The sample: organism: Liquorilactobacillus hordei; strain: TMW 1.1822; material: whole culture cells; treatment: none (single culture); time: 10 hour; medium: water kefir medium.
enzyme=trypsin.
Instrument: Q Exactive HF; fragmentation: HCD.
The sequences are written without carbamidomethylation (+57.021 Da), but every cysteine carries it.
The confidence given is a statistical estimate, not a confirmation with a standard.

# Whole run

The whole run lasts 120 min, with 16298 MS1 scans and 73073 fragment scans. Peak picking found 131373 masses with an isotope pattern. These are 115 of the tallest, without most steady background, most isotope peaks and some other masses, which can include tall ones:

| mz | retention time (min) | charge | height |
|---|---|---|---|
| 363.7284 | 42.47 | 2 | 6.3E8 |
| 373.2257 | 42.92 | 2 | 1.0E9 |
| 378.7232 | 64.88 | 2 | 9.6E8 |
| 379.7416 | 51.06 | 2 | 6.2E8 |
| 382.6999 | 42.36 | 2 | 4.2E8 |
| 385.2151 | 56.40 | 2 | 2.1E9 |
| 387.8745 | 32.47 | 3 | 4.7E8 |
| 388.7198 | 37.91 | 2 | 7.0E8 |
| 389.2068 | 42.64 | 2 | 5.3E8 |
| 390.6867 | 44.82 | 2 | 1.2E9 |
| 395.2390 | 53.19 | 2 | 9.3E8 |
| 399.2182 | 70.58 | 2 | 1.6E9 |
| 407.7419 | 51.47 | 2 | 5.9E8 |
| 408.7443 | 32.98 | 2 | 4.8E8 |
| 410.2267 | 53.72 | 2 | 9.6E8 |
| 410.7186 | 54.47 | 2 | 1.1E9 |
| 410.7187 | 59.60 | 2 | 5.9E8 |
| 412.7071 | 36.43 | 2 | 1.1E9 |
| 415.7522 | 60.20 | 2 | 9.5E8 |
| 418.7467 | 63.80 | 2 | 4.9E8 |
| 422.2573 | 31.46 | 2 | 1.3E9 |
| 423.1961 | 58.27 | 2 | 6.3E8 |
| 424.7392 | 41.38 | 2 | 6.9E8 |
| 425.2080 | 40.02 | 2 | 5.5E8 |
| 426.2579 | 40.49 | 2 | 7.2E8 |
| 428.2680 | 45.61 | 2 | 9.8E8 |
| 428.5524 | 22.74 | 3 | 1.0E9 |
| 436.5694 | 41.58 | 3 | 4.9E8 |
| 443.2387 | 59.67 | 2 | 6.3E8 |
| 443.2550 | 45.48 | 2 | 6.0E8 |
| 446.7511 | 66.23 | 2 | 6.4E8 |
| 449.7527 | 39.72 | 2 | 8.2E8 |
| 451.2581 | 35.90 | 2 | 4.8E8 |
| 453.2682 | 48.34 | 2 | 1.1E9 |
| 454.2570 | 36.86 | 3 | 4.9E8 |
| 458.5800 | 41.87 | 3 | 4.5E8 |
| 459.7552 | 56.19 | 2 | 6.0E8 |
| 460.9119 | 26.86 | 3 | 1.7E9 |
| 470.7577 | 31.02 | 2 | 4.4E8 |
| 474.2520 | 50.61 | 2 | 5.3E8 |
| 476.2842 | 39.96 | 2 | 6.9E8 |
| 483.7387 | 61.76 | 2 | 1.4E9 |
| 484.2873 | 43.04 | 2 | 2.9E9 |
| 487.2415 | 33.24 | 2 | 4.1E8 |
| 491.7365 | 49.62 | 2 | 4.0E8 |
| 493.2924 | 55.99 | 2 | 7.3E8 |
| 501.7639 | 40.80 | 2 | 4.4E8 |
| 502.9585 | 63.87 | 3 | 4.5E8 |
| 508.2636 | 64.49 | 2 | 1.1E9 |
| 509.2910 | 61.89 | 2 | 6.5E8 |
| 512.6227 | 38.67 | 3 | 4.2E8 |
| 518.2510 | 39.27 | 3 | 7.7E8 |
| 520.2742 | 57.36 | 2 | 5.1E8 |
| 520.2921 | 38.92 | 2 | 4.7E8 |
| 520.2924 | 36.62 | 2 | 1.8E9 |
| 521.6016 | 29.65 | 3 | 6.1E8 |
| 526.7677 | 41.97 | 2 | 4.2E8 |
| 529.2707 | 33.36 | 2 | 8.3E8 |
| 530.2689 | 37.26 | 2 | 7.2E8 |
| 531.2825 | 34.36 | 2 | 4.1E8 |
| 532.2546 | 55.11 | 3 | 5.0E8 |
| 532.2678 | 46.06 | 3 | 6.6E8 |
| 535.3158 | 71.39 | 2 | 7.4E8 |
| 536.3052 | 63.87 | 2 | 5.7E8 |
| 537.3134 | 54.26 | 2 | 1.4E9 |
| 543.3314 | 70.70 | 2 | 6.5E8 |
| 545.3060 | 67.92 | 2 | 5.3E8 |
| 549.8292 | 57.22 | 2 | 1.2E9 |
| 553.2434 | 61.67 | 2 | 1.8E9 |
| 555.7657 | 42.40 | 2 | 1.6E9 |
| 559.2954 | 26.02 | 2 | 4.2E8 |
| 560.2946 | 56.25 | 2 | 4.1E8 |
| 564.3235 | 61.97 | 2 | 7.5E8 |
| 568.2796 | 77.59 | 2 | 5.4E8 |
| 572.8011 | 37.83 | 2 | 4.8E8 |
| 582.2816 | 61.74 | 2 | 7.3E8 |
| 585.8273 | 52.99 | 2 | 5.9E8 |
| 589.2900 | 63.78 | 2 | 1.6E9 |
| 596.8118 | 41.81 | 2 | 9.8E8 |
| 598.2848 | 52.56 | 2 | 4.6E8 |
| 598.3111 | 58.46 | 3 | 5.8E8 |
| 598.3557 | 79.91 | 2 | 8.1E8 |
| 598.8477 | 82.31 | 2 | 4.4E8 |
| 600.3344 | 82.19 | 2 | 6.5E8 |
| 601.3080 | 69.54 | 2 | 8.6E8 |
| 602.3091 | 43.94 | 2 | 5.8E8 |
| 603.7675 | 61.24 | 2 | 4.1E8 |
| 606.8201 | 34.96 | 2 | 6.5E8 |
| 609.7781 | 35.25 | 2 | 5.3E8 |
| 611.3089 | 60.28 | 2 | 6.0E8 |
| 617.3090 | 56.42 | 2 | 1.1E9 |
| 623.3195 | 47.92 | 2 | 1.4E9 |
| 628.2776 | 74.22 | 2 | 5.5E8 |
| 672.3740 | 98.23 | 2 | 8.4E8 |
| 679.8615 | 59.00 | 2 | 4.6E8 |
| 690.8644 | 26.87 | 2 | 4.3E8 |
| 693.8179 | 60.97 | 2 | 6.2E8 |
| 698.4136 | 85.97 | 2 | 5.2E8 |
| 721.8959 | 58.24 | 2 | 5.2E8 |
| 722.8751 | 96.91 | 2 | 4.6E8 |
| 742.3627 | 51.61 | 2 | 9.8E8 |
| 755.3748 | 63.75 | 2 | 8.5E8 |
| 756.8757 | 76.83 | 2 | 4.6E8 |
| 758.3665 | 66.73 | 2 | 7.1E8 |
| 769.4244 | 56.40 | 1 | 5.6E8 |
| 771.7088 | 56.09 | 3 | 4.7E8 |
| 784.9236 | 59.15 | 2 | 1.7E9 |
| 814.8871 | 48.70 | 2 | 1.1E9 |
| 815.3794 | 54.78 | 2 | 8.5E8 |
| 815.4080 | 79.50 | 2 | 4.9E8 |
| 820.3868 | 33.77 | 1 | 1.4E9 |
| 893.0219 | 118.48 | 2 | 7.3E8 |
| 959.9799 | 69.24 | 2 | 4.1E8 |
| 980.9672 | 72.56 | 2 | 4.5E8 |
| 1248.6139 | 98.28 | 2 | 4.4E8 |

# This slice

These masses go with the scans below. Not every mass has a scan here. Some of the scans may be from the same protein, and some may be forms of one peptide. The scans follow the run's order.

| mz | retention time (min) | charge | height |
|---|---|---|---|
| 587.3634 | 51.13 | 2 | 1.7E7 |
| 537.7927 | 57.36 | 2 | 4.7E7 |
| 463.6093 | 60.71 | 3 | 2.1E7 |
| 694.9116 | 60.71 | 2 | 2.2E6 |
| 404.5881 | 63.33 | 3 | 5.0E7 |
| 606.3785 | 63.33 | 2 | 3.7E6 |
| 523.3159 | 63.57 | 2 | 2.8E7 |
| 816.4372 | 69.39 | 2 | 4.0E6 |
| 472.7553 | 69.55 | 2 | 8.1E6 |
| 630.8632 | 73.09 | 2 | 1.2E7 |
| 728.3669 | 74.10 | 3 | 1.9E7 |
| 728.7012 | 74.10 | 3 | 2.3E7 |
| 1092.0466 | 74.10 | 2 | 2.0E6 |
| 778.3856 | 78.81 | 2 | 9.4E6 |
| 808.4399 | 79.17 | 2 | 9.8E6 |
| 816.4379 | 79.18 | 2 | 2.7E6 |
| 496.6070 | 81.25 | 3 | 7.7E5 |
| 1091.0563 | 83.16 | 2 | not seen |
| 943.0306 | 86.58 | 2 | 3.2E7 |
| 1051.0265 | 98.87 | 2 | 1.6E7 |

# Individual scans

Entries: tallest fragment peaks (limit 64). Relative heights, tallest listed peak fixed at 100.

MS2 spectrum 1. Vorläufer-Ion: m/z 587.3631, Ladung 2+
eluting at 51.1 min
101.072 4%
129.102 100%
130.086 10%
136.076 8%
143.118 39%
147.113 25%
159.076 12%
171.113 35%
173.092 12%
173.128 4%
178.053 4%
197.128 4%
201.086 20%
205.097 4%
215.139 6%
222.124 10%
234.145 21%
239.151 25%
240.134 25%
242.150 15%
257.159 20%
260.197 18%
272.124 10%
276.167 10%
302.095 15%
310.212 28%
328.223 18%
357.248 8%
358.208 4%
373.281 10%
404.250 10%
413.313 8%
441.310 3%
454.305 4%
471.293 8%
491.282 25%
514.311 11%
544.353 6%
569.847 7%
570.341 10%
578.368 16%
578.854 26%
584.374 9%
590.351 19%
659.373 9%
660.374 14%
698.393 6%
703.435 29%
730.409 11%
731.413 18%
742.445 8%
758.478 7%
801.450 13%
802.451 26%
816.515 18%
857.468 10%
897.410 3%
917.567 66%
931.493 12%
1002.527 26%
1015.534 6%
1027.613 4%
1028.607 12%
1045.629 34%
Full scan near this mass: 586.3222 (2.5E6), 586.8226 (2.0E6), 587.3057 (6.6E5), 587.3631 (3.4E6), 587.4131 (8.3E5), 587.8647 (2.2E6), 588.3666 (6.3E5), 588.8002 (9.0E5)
Peak labels: y1 (147.113); y2 (234.145); y4 (404.250); y5 (491.282); y6 (590.351); y7 (703.435); y8 (816.515); y9 (917.567); y10 (1045.629); b2 (257.159); b3 (358.208); b4 (471.293); b5 (584.374); b10 (1027.613); b10(2+) (514.311); y1-H2O (129.102); y1-NH3 (130.086); y10-NH3 (1028.607); b2-H2O (239.151); b2-NH3 (240.134); parent-NH3(2+) (578.854); int GL-CO (143.118); int GL (171.113); int TI-H2O (197.128); int TI (215.139); int TIL-H2O (310.212); int TIL (328.223); Q immonium (101.072)
Sequences that fit:
#1 KQTILVSGLSK, probability 99%
From: Aminotransferase (BSQ49_04805, A0A3Q8C990, Liquorilactobacillus hordei)

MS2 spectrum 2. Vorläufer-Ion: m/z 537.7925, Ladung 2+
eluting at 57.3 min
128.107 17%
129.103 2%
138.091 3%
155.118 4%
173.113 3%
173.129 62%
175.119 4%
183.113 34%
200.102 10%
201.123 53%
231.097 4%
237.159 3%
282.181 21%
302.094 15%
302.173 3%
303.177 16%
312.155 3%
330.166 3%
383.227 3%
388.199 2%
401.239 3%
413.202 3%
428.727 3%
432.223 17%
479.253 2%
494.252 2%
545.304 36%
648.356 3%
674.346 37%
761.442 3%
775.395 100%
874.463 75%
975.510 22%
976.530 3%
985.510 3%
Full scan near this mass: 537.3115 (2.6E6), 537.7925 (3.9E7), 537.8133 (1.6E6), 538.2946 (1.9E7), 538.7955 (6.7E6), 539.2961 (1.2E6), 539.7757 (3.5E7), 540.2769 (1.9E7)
Peak labels: y1 (175.119); y3 (303.177); y4 (432.223); y5 (545.304); y6 (674.346); y7 (775.395); y7(2+) (388.199); y8 (874.463); y9 (975.510); b2 (201.123); b4 (401.239); y8-H2O(2+) (428.727); y9-H2O(2+) (479.253); b2-H2O (183.113); b3-H2O (282.181); b4-H2O (383.227); a2 (173.129); int TE (231.097); int TVT (302.173); int VTE-H2O (312.155); int VTE (330.166)
Sequences that fit:
#1 VTVTELEGAR, probability 99%
From: Aminotransferase (BSQ49_04805, A0A3Q8C990, Liquorilactobacillus hordei)

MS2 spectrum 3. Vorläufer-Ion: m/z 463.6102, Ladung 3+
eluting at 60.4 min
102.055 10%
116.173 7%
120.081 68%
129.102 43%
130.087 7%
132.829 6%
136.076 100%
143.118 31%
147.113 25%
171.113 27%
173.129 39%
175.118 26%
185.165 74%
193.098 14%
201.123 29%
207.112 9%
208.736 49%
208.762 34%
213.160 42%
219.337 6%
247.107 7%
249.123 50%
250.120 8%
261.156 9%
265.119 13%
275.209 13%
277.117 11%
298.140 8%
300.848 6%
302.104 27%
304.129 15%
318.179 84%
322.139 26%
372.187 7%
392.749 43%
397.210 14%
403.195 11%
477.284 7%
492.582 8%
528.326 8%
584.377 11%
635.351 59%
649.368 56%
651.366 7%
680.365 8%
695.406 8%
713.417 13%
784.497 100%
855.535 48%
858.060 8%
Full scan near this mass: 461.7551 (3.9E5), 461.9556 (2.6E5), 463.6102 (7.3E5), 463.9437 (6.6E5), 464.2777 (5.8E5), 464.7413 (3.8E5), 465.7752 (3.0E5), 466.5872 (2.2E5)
Peak labels: y1 (147.113); y2 (275.209); y7 (784.497); y7(2+) (392.749); y8 (855.535); y10(2+) (528.326); b2 (171.113); y1-H2O (129.102); y1-NH3 (130.087); a2 (143.118); int PAE (298.140); int GYT-H2O (304.129); int GYT (322.139); int PAEV (397.210); E immonium (102.055); Y immonium (136.076)
Sequences that fit:
#1 IGYTVAPAEVIKK, probability 99%
From: Aminotransferase (BSQ49_04805, A0A3Q8C990, Liquorilactobacillus hordei)

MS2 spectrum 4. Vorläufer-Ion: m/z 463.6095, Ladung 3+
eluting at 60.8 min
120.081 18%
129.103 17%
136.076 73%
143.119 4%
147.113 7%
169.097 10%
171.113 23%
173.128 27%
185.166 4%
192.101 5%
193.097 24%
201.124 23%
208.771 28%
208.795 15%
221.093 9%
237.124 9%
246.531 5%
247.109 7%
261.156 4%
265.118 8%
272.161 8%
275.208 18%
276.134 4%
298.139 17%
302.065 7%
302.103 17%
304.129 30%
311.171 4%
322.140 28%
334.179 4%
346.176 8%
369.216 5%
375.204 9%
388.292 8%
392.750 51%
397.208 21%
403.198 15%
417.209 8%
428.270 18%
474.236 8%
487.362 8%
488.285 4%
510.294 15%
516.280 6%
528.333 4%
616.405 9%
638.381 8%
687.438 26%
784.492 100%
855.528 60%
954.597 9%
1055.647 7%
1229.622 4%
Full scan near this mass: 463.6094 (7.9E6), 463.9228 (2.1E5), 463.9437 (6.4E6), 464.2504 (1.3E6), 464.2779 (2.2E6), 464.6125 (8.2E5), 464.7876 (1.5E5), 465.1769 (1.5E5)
The same precursor as scan 3 and at about the same time. Recurring here: that scan's b2, y1, y2, y7, y7(2+), y8 and y10(2+).
Peak labels: y1 (147.113); y2 (275.208); y3 (388.292); y4 (487.362); y5 (616.405); y6 (687.438); y7 (784.492); y7(2+) (392.750); y8 (855.528); y8(2+) (428.270); y9 (954.597); y10 (1055.647); y10(2+) (528.333); b2 (171.113); b3 (334.179); y1-H2O (129.103); b4-H2O (417.209); b5-H2O (516.280); a2 (143.119); int AP (169.097); int TV-CO (173.128); int GY-CO (193.097); int TV (201.124); int GY (221.093); int YT-CO (237.124); int YT-H2O (247.109); int YT (265.118); int TVA (272.161); int PAE (298.139); int GYT-H2O (304.129); int GYT (322.140); int TVAP (369.216); int PAEV (397.208); int PAEVI (510.294); Y immonium (136.076)
Sequences that fit:
#1 IGYTVAPAEVIKK, probability 99%
From: Aminotransferase (BSQ49_04805, A0A3Q8C990, Liquorilactobacillus hordei)

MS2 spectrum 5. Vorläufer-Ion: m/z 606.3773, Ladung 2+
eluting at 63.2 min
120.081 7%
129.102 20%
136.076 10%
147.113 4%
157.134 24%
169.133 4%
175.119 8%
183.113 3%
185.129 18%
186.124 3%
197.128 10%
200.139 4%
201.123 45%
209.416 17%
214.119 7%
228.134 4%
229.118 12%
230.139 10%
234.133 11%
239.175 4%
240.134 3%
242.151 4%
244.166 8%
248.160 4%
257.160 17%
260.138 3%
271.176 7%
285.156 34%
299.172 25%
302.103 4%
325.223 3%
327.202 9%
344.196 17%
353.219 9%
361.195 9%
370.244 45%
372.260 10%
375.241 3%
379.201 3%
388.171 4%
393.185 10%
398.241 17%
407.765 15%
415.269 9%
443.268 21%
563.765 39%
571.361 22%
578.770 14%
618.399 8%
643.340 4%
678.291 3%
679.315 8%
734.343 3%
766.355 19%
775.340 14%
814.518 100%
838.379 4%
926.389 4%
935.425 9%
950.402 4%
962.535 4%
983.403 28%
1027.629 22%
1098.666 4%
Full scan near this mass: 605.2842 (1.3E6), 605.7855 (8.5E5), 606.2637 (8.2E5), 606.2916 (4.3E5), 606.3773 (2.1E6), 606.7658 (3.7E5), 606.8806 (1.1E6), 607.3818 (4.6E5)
Peak labels: y1 (147.113); y2 (244.166); y3 (372.260); y5 (618.399); y7 (814.518); y7(2+) (407.765); y10 (1027.629); y11 (1098.666); b2 (185.129); b3 (242.151); b4 (299.172); b5 (398.241); y1-H2O (129.102); a2 (157.134); a4 (271.176); a5 (370.244); int GGV (214.119); int AGGV (285.156); int VKP (325.223); int PVF (344.196); int GVPV (353.219); int FVK (375.241); int VPVF (443.268); int PVFVK (571.361); F immonium (120.081)
Sequences that fit:
#1 LAGGVPVFVKPK, probability 99%
From: Aminotransferase (BSQ49_04805, A0A3Q8C990, Liquorilactobacillus hordei)

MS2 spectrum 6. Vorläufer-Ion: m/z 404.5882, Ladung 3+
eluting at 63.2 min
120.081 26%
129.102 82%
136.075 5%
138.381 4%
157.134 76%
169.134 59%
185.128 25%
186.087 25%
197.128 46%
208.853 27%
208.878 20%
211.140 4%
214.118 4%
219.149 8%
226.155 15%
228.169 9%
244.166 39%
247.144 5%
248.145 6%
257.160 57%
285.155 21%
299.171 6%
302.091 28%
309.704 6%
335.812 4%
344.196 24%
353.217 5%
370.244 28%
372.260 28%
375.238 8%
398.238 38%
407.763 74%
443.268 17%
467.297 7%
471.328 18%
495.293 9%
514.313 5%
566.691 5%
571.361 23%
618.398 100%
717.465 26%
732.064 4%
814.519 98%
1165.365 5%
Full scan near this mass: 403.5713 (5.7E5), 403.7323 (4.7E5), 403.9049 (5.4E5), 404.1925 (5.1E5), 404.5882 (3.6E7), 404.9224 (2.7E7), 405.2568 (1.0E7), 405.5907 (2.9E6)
The same neutral mass as scan 5, at another charge and at about the same time. Shared peaks include scan 5's b2, b4, b5, y2, y3, y5, y7 and y7(2+).
Peak labels: y2 (244.166); y3 (372.260); y4 (471.328); y5 (618.398); y5(2+) (309.704); y6 (717.465); y7 (814.519); y7(2+) (407.763); b2 (185.128); b4 (299.171); b5 (398.238); b6 (495.293); y1-H2O (129.102); y2-H2O (226.155); a2 (157.134); a5 (370.244); a6 (467.297); int VP-CO (169.134); int AGG (186.087); int VP (197.128); int GGV (214.118); int VF-CO (219.149); int VK (228.169); int VF (247.144); int AGGV (285.155); int PVF (344.196); int GVPV (353.217); int FVK (375.238); int VPVF (443.268); int PVFVK (571.361); F immonium (120.081)
Sequences that fit:
#1 LAGGVPVFVKPK, probability 99%
From: Aminotransferase (BSQ49_04805, A0A3Q8C990, Liquorilactobacillus hordei)

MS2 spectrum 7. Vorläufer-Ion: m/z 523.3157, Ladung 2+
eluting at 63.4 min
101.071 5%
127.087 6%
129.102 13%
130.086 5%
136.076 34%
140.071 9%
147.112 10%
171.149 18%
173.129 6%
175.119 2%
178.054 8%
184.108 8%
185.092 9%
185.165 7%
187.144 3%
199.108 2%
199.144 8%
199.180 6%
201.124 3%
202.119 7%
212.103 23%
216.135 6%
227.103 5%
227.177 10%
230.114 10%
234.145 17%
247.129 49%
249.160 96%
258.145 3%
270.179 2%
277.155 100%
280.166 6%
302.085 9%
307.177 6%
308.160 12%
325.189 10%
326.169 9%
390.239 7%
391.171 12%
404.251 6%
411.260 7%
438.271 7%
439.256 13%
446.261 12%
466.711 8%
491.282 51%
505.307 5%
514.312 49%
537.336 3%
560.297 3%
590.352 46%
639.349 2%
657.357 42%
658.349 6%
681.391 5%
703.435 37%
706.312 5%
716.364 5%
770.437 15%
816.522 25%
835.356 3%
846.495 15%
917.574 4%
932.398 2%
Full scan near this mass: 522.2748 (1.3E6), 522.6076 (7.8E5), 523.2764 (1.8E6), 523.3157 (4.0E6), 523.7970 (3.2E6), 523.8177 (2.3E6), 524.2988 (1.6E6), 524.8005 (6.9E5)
Relative to scan 1, this peptide measures about 128.09 Da lighter. Recurring here: that scan's y1, y2, y4, y5, y6, y7, y8 and y9. Moved by the same mass: scan 1's b3 to 230.114 (b2 here).
Peak labels: y1 (147.112); y2 (234.145); y4 (404.251); y5 (491.282); y6 (590.352); y7 (703.435); y8 (816.522); y9 (917.574); b2 (230.114); y1-H2O (129.102); y1-NH3 (130.086); y2-H2O (216.135); b2-H2O (212.103); b3-H2O (325.189); b3-NH3 (326.169); b4-H2O (438.271); b4-NH3 (439.256); b5-H2O (537.336); b7-H2O (681.391); a1 (101.071); a2 (202.119); parent-H2O(2+) (514.312); int SGL (258.145)
Sequences that fit:
#1 QTILVSGLSK, probability 99%
From: Aminotransferase (BSQ49_04805, A0A3Q8C990, Liquorilactobacillus hordei)

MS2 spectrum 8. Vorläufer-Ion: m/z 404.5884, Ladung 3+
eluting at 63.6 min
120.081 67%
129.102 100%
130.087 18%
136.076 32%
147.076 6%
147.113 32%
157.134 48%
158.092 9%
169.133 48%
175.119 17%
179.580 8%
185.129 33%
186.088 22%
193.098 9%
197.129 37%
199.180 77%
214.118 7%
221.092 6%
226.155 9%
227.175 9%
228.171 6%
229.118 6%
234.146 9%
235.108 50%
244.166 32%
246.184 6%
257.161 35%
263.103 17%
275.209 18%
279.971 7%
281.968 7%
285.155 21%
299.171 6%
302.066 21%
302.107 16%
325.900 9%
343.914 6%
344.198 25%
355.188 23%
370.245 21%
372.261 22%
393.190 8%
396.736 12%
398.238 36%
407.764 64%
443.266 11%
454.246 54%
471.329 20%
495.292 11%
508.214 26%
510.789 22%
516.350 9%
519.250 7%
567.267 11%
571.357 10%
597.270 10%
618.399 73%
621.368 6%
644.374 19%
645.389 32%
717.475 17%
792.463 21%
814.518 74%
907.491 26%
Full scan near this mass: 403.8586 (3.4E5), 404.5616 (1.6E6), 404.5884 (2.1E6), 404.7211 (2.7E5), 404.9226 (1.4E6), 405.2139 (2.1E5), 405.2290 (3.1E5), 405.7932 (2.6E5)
Same precursor as scan 6 and at about the same time. The peaks in common include that scan's b5, b6, y2, y3, y4, y5, y7 and y7(2+).
Peak labels: y1 (147.113); y2 (244.166); y3 (372.261); y4 (471.329); y5 (618.399); y7 (814.518); y7(2+) (407.764); b2 (185.129); b4 (299.171); b5 (398.238); b6 (495.292); y1-H2O (129.102); y1-NH3 (130.087); y2-H2O (226.155); a2 (157.134); a5 (370.245); int AGG (186.088); int GGV (214.118); int AGGV (285.155); int PVF (344.198); int VPVF (443.266); int PVFVK (571.357); F immonium (120.081)
Sequences that fit:
#1 LAGGVPVFVKPK, probability 99%
From: Aminotransferase (BSQ49_04805, A0A3Q8C990, Liquorilactobacillus hordei)

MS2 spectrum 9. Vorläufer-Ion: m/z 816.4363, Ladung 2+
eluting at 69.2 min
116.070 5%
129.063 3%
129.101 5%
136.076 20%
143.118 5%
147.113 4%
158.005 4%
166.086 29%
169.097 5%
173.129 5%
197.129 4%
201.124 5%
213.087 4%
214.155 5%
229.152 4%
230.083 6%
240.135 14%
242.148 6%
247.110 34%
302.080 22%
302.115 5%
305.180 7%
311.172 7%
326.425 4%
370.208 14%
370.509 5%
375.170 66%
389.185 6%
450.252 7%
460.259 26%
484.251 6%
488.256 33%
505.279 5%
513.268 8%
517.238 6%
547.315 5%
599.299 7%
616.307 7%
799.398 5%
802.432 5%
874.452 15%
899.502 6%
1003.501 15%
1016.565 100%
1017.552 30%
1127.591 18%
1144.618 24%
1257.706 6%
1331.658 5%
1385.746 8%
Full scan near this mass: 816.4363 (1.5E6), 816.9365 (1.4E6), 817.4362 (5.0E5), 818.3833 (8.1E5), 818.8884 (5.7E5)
Peak labels: y1 (147.113); y3 (305.180); y5 (547.315); y9(2+) (460.259); y10 (1016.565); y11 (1144.618); y12 (1257.706); y13 (1385.746); b2 (247.110); b3 (375.170); b4 (488.256); b5 (616.307); y1-H2O (129.101); y2-NH3 (201.124); y11-NH3 (1127.591); b3-CH4SO (311.172); int QI-CO (214.155); int QI (242.148); int QIQ (370.208); int M[Oxidation]QI (389.185); int PSATLE (599.299)
Sequences that fit:
#1 VM[Oxidation]QIQPSATLELSAK, probability 99%
From: Aminotransferase (BSQ49_04805, A0A3Q8C990, Liquorilactobacillus hordei)

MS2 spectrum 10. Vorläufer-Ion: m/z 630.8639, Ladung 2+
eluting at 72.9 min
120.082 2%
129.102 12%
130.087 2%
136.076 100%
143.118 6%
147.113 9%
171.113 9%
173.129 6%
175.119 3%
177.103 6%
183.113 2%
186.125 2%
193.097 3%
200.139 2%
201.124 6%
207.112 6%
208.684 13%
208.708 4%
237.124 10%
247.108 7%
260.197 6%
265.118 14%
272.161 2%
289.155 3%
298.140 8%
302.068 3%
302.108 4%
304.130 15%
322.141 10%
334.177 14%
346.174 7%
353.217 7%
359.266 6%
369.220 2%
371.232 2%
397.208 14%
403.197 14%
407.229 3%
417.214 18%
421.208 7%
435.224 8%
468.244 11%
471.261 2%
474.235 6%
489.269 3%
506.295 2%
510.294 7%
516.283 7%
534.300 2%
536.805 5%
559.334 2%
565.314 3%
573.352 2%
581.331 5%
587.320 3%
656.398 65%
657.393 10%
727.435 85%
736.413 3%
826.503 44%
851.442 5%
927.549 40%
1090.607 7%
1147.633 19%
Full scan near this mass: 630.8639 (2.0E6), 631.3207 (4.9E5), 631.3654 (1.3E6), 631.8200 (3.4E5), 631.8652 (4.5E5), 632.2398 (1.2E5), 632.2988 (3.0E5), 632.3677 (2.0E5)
Against scan 4, this peptide measures about 128.09 Da lighter. Shared peaks include that scan's b2, b3 and y1. Moved by the same mass: scan 4's y3 to 260.197 (y2 here), y4 to 359.266 (y3 here), y7 to 656.398 (y6 here), y8 to 727.435 (y7 here), y9 to 826.503 (y8 here).
Peak labels: y1 (147.113); y2 (260.197); y3 (359.266); y6 (656.398); y7 (727.435); y8 (826.503); y9 (927.549); y10 (1090.607); y11 (1147.633); b2 (171.113); b3 (334.177); b4 (435.224); y1-H2O (129.102); y1-NH3 (130.087); y10-H2O(2+) (536.805); y11-H2O(2+) (565.314); b4-H2O (417.214); b5-H2O (516.283); b6-H2O (587.320); a2 (143.118); a4 (407.229); int TV-CO (173.129); int TV-H2O (183.113); int TV (201.124); int YT-CO (237.124); int YT-H2O (247.108); int YT (265.118); int TVA (272.161); int PAE (298.140); int GYT-H2O (304.130); int GYT (322.141); int PAEV (397.208); int GYTV (421.208); int PAEVI (510.294); Y immonium (136.076)
Sequences that fit:
#1 IGYTVAPAEVIK, probability 99%
From: Aminotransferase (BSQ49_04805, A0A3Q8C990, Liquorilactobacillus hordei)

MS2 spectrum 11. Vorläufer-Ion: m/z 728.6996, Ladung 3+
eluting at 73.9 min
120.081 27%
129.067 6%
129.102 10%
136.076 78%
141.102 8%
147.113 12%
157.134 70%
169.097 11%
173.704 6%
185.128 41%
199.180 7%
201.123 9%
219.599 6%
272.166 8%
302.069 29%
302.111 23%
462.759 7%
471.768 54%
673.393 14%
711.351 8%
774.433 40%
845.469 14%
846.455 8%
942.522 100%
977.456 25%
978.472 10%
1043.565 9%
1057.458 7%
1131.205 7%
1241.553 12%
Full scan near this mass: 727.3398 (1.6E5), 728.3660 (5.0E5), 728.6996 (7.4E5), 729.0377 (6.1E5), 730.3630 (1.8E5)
Peak labels: y1 (147.113); y6 (673.393); y7 (774.433); y8 (845.469); y9 (942.522); y9(2+) (471.768); y10 (1043.565); b2 (185.128); b9 (977.456); b11 (1241.553); y1-H2O (129.102); y9-H2O(2+) (462.759); a2 (157.134); int PA-CO (141.102); int PA (169.097); F immonium (120.081); Y immonium (136.076)
Sequences that fit:
#1 AIEEGKSDFYTPATGINELK isolated at M+1, probability 90%
From: Aminotransferase (BSQ49_04805, A0A3Q8C990, Liquorilactobacillus hordei)

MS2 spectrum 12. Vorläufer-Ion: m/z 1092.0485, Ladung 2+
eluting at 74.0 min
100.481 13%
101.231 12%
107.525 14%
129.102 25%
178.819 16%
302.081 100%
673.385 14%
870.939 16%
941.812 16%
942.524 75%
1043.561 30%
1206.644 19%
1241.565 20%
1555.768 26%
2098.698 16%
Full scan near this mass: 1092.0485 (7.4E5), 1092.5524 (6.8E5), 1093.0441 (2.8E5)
Peak labels: y6 (673.385); y9 (942.524); y10 (1043.561); y11 (1206.644); y14 (1555.768); y16(2+) (870.939); b11 (1241.565); y1-H2O (129.102)
Sequences that fit:
#1 AIEEGKSDFYTPATGINELK, probability 90%
From: Aminotransferase (BSQ49_04805, A0A3Q8C990, Liquorilactobacillus hordei)

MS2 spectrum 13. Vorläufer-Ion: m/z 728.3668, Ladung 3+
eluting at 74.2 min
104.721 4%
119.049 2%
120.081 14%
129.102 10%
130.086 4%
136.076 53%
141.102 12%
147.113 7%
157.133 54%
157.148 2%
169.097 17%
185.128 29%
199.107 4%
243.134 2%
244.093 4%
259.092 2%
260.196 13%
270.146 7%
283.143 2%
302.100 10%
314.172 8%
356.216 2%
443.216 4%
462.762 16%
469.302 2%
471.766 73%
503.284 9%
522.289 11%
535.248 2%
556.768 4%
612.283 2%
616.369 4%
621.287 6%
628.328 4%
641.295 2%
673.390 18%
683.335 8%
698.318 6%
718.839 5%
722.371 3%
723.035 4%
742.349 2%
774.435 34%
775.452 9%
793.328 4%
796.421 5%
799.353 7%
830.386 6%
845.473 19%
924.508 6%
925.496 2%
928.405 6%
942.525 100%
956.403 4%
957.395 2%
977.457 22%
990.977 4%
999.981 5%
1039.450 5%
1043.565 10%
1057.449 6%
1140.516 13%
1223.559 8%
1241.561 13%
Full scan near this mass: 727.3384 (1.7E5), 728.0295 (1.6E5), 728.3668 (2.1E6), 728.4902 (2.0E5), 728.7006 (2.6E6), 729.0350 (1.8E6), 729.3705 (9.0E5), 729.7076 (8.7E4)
Same neutral mass as scan 12, in a different charge state and at about the same time. The peaks in common include scan 12's b11, y6, y9 and y10.
Peak labels: y1 (147.113); y2 (260.196); y4 (503.284); y5 (616.369); y6 (673.390); y7 (774.435); y8 (845.473); y9 (942.525); y9(2+) (471.766); y10 (1043.565); y10(2+) (522.289); y18(2+) (999.981); b2 (185.128); b3 (314.172); b4 (443.216); b6 (628.328); b8 (830.386); b9 (977.457); b10 (1140.516); b11 (1241.561); b11(2+) (621.287); y1-H2O (129.102); y1-NH3 (130.086); y9-H2O (924.508); y9-NH3 (925.496); y9-H2O(2+) (462.762); y18-H2O(2+) (990.977); b11-H2O (1223.559); b11-H2O(2+) (612.283); a2 (157.133); parent-H2O(3+) (722.371); int PA-CO (141.102); int PA (169.097); int TP (199.107); int IE (243.134); int NE (244.093); int EE (259.092); int TPA (270.146); F immonium (120.081); Y immonium (136.076)
Sequences that fit:
#1 AIEEGKSDFYTPATGINELK, probability 99%
From: Aminotransferase (BSQ49_04805, A0A3Q8C990, Liquorilactobacillus hordei)

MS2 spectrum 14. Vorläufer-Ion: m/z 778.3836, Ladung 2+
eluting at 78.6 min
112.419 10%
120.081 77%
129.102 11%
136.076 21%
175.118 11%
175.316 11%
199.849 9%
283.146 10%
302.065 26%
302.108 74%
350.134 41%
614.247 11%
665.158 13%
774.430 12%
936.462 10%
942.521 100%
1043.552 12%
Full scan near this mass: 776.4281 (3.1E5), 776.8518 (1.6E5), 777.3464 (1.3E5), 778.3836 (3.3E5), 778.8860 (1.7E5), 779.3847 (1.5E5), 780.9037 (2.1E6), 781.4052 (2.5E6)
Against scan 13, the neutral mass is about 627.33 Da lighter. The peaks in common include scan 13's y7, y9 and y10. Shifted by that mass: scan 13's b9 to 350.134 (b3 here), b11 to 614.247 (b5 here).
Peak labels: y7 (774.430); y9 (942.521); y10 (1043.552); b3 (350.134); b5 (614.247); y1-H2O (129.102); F immonium (120.081); Y immonium (136.076)
Sequences that fit:
#1 SDFYTPATGINELK, probability 90%
From: Aminotransferase (BSQ49_04805, A0A3Q8C990, Liquorilactobacillus hordei)

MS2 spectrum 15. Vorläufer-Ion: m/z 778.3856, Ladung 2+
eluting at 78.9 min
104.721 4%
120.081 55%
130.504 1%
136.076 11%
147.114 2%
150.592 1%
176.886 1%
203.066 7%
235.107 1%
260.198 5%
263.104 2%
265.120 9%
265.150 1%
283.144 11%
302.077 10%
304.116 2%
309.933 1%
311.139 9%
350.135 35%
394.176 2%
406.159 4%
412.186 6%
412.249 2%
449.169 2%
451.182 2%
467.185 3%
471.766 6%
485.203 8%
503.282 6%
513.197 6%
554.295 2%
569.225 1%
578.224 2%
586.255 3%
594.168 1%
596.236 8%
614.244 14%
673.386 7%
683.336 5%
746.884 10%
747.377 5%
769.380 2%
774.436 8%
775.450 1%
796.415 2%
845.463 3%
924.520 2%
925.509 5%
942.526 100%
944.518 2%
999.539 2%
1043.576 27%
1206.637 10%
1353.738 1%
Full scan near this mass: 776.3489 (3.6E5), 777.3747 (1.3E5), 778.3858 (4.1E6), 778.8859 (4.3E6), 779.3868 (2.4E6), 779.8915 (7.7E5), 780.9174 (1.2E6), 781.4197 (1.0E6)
Same precursor as scan 14 and at about the same time. The peaks in common include that scan's b3, b5, y7, y9 and y10.
Peak labels: y1 (147.114); y2 (260.198); y4 (503.282); y6 (673.386); y7 (774.436); y8 (845.463); y9 (942.526); y9(2+) (471.766); y10 (1043.576); y11 (1206.637); b2 (203.066); b3 (350.135); b4 (513.197); b5 (614.244); y9-H2O (924.520); y9-NH3 (925.509); b5-H2O (596.236); a4 (485.203); parent-H2O(2+) (769.380); int DF-CO (235.107); int DF (263.104); int YT (265.120); int FY-CO (283.144); int FY (311.139); int FYT-H2O (394.176); int FYT (412.186); int PATGIN (554.295); F immonium (120.081); Y immonium (136.076)
Sequences that fit:
#1 SDFYTPATGINELK, probability 99%
From: Aminotransferase (BSQ49_04805, A0A3Q8C990, Liquorilactobacillus hordei)

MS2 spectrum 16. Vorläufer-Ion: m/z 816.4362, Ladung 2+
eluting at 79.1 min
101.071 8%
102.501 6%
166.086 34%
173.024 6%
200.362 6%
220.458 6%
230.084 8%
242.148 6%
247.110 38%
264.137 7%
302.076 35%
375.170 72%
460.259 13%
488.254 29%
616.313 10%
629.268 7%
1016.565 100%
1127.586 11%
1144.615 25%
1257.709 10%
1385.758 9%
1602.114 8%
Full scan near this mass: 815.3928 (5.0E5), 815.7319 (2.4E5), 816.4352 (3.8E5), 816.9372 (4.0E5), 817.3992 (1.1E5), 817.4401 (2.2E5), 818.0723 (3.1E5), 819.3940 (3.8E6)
The same precursor as scan 9, but 10 min later. Recurring here: scan 9's b3, b4, b5, y9(2+), y10, y11, y12 and y13.
Peak labels: y9(2+) (460.259); y10 (1016.565); y11 (1144.615); y12 (1257.709); y13 (1385.758); b2 (247.110); b3 (375.170); b4 (488.254); b5 (616.313); y11-NH3 (1127.586); int QI (242.148); Q immonium (101.071)
Sequences that fit:
#1 VM[Oxidation]QIQPSATLELSAK, probability 90%
From: Aminotransferase (BSQ49_04805, A0A3Q8C990, Liquorilactobacillus hordei)

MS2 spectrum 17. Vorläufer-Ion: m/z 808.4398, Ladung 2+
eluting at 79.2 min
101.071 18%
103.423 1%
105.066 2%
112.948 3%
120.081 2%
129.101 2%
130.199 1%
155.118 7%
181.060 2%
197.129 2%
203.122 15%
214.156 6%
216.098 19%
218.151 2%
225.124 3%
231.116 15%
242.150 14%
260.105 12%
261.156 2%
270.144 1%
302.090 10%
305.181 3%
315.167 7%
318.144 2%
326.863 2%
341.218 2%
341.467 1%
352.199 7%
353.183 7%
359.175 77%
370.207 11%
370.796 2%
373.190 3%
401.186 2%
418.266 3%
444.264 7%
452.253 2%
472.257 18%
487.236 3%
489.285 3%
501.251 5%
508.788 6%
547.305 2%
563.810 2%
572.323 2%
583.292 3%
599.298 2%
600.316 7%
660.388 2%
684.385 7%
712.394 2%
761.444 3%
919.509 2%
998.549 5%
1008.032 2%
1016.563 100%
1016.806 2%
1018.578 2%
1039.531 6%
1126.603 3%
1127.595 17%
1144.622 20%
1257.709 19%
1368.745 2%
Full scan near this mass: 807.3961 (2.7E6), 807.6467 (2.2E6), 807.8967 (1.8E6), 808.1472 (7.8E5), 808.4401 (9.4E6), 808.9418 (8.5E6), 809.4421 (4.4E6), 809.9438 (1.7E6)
Relative to scan 16, this peptide measures about 15.99 Da lighter. Recurring here: that scan's y10, y11 and y12. Shifted by that mass: that scan's b2 to 231.116, b3 to 359.175, b4 to 472.257, b5 to 600.316.
Peak labels: y2 (218.151); y3 (305.181); y4 (418.266); y5 (547.305); y6 (660.388); y7 (761.444); y9 (919.509); y10 (1016.563); y10(2+) (508.788); y11 (1144.622); y12 (1257.709); b2 (231.116); b3 (359.175); b4 (472.257); b5 (600.316); y1-H2O (129.101); y10-H2O (998.549); y11-H2O (1126.603); y11-NH3 (1127.595); y11-H2O(2+) (563.810); y13-NH3 (1368.745); y13-H2O(2+) (684.385); b5-NH3 (583.292); a2 (203.122); a4 (444.264); a5 (572.323); int QI-CO (214.156); int QI (242.150); int MQ (260.105); int QIQ (370.207); int MQI (373.190); int MQIQ (501.251); Q immonium (101.071)
Sequences that fit:
#1 VMQIQPSATLELSAK, probability 99%
From: Aminotransferase (BSQ49_04805, A0A3Q8C990, Liquorilactobacillus hordei)

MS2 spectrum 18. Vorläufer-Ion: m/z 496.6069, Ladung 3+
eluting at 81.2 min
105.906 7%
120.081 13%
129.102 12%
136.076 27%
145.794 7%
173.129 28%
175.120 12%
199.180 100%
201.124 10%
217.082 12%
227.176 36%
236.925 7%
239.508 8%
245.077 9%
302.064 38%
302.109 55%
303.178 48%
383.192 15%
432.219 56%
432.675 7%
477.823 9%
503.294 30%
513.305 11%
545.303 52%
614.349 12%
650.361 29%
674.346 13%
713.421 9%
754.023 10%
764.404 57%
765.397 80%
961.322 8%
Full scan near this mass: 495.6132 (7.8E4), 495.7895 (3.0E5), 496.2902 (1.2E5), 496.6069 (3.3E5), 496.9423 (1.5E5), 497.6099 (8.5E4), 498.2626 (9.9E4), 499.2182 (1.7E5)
Relative to scan 2, this peptide measures about 413.23 Da heavier. Recurring here: scan 2's y1, y3, y4, y5 and y6. Moved by the same mass: that scan's b2 to 614.349 (b6 here).
Peak labels: y1 (175.120); y3 (303.178); y4 (432.219); y5 (545.303); y6 (674.346); b5 (513.305); b6 (614.349); b7 (713.421)
Sequences that fit:
#1 N[Deamidated]GLKVTVTELEGAR, probability 95%
From: Aminotransferase (BSQ49_04805, A0A3Q8C990, Liquorilactobacillus hordei)

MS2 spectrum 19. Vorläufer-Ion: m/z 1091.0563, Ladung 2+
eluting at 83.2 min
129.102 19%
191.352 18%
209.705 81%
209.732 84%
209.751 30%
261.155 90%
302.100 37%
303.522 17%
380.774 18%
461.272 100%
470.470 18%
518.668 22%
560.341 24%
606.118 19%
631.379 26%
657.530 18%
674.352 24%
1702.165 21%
Peak labels: y3 (261.155); y5 (461.272); y6 (560.341); y7 (631.379); b7 (674.352); y1-H2O (129.102)
Sequences that fit:
#1 IAADFGVNYEQNQVAVTVGGK isolated at M+1, probability 90%
From: Aminotransferase (BSQ49_04805, A0A3Q8C990, Liquorilactobacillus hordei)

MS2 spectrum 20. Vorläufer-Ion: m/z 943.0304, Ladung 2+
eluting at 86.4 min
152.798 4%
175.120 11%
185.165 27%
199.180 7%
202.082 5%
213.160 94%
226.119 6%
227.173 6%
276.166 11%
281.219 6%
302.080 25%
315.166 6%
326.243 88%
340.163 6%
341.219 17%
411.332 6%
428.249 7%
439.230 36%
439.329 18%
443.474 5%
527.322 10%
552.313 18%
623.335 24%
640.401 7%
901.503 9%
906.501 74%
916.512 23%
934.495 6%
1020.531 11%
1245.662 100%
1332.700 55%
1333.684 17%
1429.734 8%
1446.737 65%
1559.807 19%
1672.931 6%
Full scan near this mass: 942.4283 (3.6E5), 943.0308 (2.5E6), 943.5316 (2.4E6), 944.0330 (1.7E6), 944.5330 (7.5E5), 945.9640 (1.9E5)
Peak labels: y1 (175.120); y2 (276.166); y3 (439.230); y4 (552.313); y8 (906.501); y9 (1020.531); y11 (1245.662); y11(2+) (623.335); y12 (1332.700); y13 (1446.737); y14 (1559.807); y15 (1672.931); b2 (213.160); b3 (326.243); b4 (439.329); b6 (640.401); y13-NH3 (1429.734); a2 (185.165); a4 (411.332); int NS (202.082); int PQ (226.119); int INS (315.166); int PQN (340.163); int IIN (341.219); int IINS (428.249)
Sequences that fit:
#1 IVIINSPQNPSGLIYTR, probability 99%
From: Aminotransferase (BSQ49_04805, A0A3Q8C990, Liquorilactobacillus hordei)

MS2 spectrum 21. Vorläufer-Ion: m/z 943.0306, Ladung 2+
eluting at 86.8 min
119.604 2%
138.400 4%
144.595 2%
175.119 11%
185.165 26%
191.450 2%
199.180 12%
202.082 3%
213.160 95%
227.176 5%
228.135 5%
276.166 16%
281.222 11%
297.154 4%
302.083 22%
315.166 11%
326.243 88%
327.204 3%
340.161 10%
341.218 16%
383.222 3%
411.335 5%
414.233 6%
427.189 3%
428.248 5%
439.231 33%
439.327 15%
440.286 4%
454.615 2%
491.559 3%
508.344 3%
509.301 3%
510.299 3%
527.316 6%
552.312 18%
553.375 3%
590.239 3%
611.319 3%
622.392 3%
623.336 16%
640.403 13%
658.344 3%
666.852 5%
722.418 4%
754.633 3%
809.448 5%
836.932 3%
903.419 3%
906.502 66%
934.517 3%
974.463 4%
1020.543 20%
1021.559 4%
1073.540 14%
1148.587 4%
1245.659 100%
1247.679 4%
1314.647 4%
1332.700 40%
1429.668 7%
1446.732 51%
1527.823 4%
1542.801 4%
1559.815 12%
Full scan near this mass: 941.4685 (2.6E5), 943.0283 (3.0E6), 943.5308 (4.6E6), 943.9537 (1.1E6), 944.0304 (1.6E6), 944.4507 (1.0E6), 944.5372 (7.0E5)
The same precursor as scan 20 and at about the same time. Shared peaks include that scan's y4, y8, y9, y11, y11(2+), y12, y13 and y14.
Peak labels: y1 (175.119); y2 (276.166); y3 (439.231); y4 (552.312); y6 (722.418); y7 (809.448); y8 (906.502); y9 (1020.543); y11 (1245.659); y11(2+) (623.336); y12 (1332.700); y12(2+) (666.852); y13 (1446.732); y14 (1559.815); b2 (213.160); b3 (326.243); b4 (439.327); b5 (553.375); b6 (640.403); y14-NH3 (1542.801); b6-H2O (622.392); a2 (185.165); a4 (411.335); parent-NH3(2+) (934.517); int II-CO (199.180); int NS (202.082); int II (227.176); int IN (228.135); int INS-H2O (297.154); int INS (315.166); int PQN (340.161); int IIN (341.218); int IINS (428.248); int VIIN (440.286)
Sequences that fit:
#1 IVIINSPQNPSGLIYTR, probability 99%
From: Aminotransferase (BSQ49_04805, A0A3Q8C990, Liquorilactobacillus hordei)

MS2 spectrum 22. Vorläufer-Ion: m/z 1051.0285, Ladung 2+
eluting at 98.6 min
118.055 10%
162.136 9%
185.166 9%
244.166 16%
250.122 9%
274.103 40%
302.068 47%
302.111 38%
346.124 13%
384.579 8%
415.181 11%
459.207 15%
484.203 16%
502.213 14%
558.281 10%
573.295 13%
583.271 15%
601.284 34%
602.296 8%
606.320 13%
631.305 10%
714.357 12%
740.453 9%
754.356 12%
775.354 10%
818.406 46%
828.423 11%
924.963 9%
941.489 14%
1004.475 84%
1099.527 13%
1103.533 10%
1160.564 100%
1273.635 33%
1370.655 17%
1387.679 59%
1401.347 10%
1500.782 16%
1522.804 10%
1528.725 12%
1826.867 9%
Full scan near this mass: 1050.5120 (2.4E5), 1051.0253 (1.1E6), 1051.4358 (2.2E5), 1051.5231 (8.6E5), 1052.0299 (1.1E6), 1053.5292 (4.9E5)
Peak labels: y2 (244.166); y5 (606.320); y7 (818.406); y9 (1004.475); y10 (1103.533); y11 (1160.564); y12 (1273.635); y13 (1387.679); y14 (1500.782); b3 (274.103); b5 (502.213); b6 (601.284); b7 (714.357); b8 (828.423); b9 (941.489); y13-NH3 (1370.655); b5-H2O (484.203); b6-H2O (583.271); int EGID (415.181)
Sequences that fit:
#1 SEGIDVINLGVGEPDFNTPK, probability 99%
From: Aminotransferase (BSQ49_04805, A0A3Q8C990, Liquorilactobacillus hordei)

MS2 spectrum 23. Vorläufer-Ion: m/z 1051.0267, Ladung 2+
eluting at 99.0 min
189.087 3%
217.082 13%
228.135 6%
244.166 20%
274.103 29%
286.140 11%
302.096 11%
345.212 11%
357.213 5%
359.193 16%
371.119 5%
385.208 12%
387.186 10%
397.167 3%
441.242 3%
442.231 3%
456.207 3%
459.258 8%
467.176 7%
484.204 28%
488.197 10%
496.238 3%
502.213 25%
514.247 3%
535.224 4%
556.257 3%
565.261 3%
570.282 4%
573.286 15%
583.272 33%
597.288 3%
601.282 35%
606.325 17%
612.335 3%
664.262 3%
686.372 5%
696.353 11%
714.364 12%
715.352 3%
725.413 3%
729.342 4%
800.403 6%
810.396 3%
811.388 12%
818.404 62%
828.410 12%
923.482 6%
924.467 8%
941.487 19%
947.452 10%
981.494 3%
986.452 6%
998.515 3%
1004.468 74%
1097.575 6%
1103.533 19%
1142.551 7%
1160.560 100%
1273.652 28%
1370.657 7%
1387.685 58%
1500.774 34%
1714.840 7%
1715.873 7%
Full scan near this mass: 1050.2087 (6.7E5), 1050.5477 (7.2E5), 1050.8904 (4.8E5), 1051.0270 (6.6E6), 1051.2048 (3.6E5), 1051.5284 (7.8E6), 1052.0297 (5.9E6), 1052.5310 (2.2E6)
The same precursor as scan 22 and at about the same time. The peaks in common include that scan's y5, y7, y9, y10, y11, y12, y13 and y14.
Peak labels: y2 (244.166); y3 (345.212); y4 (459.258); y5 (606.325); y7 (818.404); y8 (947.452); y9 (1004.468); y10 (1103.533); y11 (1160.560); y12 (1273.652); y13 (1387.685); y14 (1500.774); y16 (1714.840); b2 (217.082); b3 (274.103); b4 (387.186); b5 (502.213); b6 (601.282); b7 (714.364); b8 (828.410); b9 (941.487); b10 (998.515); b11 (1097.575); y4-H2O (441.242); y4-NH3 (442.231); y7-H2O (800.403); y9-H2O (986.452); y11-H2O (1142.551); y13-NH3 (1370.657); b5-H2O (484.204); b6-H2O (583.272); b7-H2O (696.353); b8-H2O (810.396); b8-NH3 (811.388); b9-H2O (923.482); b9-NH3 (924.467); b10-NH3 (981.494); a2 (189.087); a4 (359.193); a6 (573.286); a7 (686.372); int IN (228.135); int GID (286.140); int GIDV (385.208)
Sequences that fit:
#1 SEGIDVINLGVGEPDFNTPK, probability 99%
From: Aminotransferase (BSQ49_04805, A0A3Q8C990, Liquorilactobacillus hordei)

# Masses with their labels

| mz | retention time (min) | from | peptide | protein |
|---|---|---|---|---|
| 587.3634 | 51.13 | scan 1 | KQTILVSGLSK | Aminotransferase (A0A3Q8C990) |
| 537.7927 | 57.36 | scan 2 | VTVTELEGAR | Aminotransferase (A0A3Q8C990) |
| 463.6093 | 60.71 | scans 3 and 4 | IGYTVAPAEVIKK | Aminotransferase (A0A3Q8C990) |
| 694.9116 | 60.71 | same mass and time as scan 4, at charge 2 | IGYTVAPAEVIKK | Aminotransferase (A0A3Q8C990) |
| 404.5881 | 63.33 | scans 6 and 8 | LAGGVPVFVKPK | Aminotransferase (A0A3Q8C990) |
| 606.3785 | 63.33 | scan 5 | LAGGVPVFVKPK | Aminotransferase (A0A3Q8C990) |
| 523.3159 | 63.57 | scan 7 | QTILVSGLSK | Aminotransferase (A0A3Q8C990) |
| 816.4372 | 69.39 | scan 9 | VM[Oxidation]QIQPSATLELSAK | Aminotransferase (A0A3Q8C990) |
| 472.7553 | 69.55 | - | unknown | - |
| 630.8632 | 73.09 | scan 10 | IGYTVAPAEVIK | Aminotransferase (A0A3Q8C990) |
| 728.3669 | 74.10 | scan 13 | AIEEGKSDFYTPATGINELK | Aminotransferase (A0A3Q8C990) |
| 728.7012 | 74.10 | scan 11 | AIEEGKSDFYTPATGINELK isolated at M+1 | Aminotransferase (A0A3Q8C990) |
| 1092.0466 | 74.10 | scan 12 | AIEEGKSDFYTPATGINELK | Aminotransferase (A0A3Q8C990) |
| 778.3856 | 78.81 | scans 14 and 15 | SDFYTPATGINELK | Aminotransferase (A0A3Q8C990) |
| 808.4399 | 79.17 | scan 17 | VMQIQPSATLELSAK | Aminotransferase (A0A3Q8C990) |
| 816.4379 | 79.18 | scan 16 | VM[Oxidation]QIQPSATLELSAK | Aminotransferase (A0A3Q8C990) |
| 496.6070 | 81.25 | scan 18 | N[Deamidated]GLKVTVTELEGAR | Aminotransferase (A0A3Q8C990) |
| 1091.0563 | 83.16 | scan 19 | IAADFGVNYEQNQVAVTVGGK isolated at M+1 | Aminotransferase (A0A3Q8C990) |
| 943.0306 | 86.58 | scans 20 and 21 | IVIINSPQNPSGLIYTR | Aminotransferase (A0A3Q8C990) |
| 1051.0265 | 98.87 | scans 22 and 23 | SEGIDVINLGVGEPDFNTPK | Aminotransferase (A0A3Q8C990) |

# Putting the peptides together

- Scans 1, 2, 3, 4, 5, 6, 7, 8, 9, 10, 11, 12, 13, 14, 15, 16, 17, 18, 19, 20, 21, 22 and 23: 13 peptides of Aminotransferase (BSQ49_04805, A0A3Q8C990, Liquorilactobacillus hordei). These scans cover residues 7-21, 27-46, 55-74, 81-101, 134-159, 165-181, 226-236 and 245-257 of its 393 residues.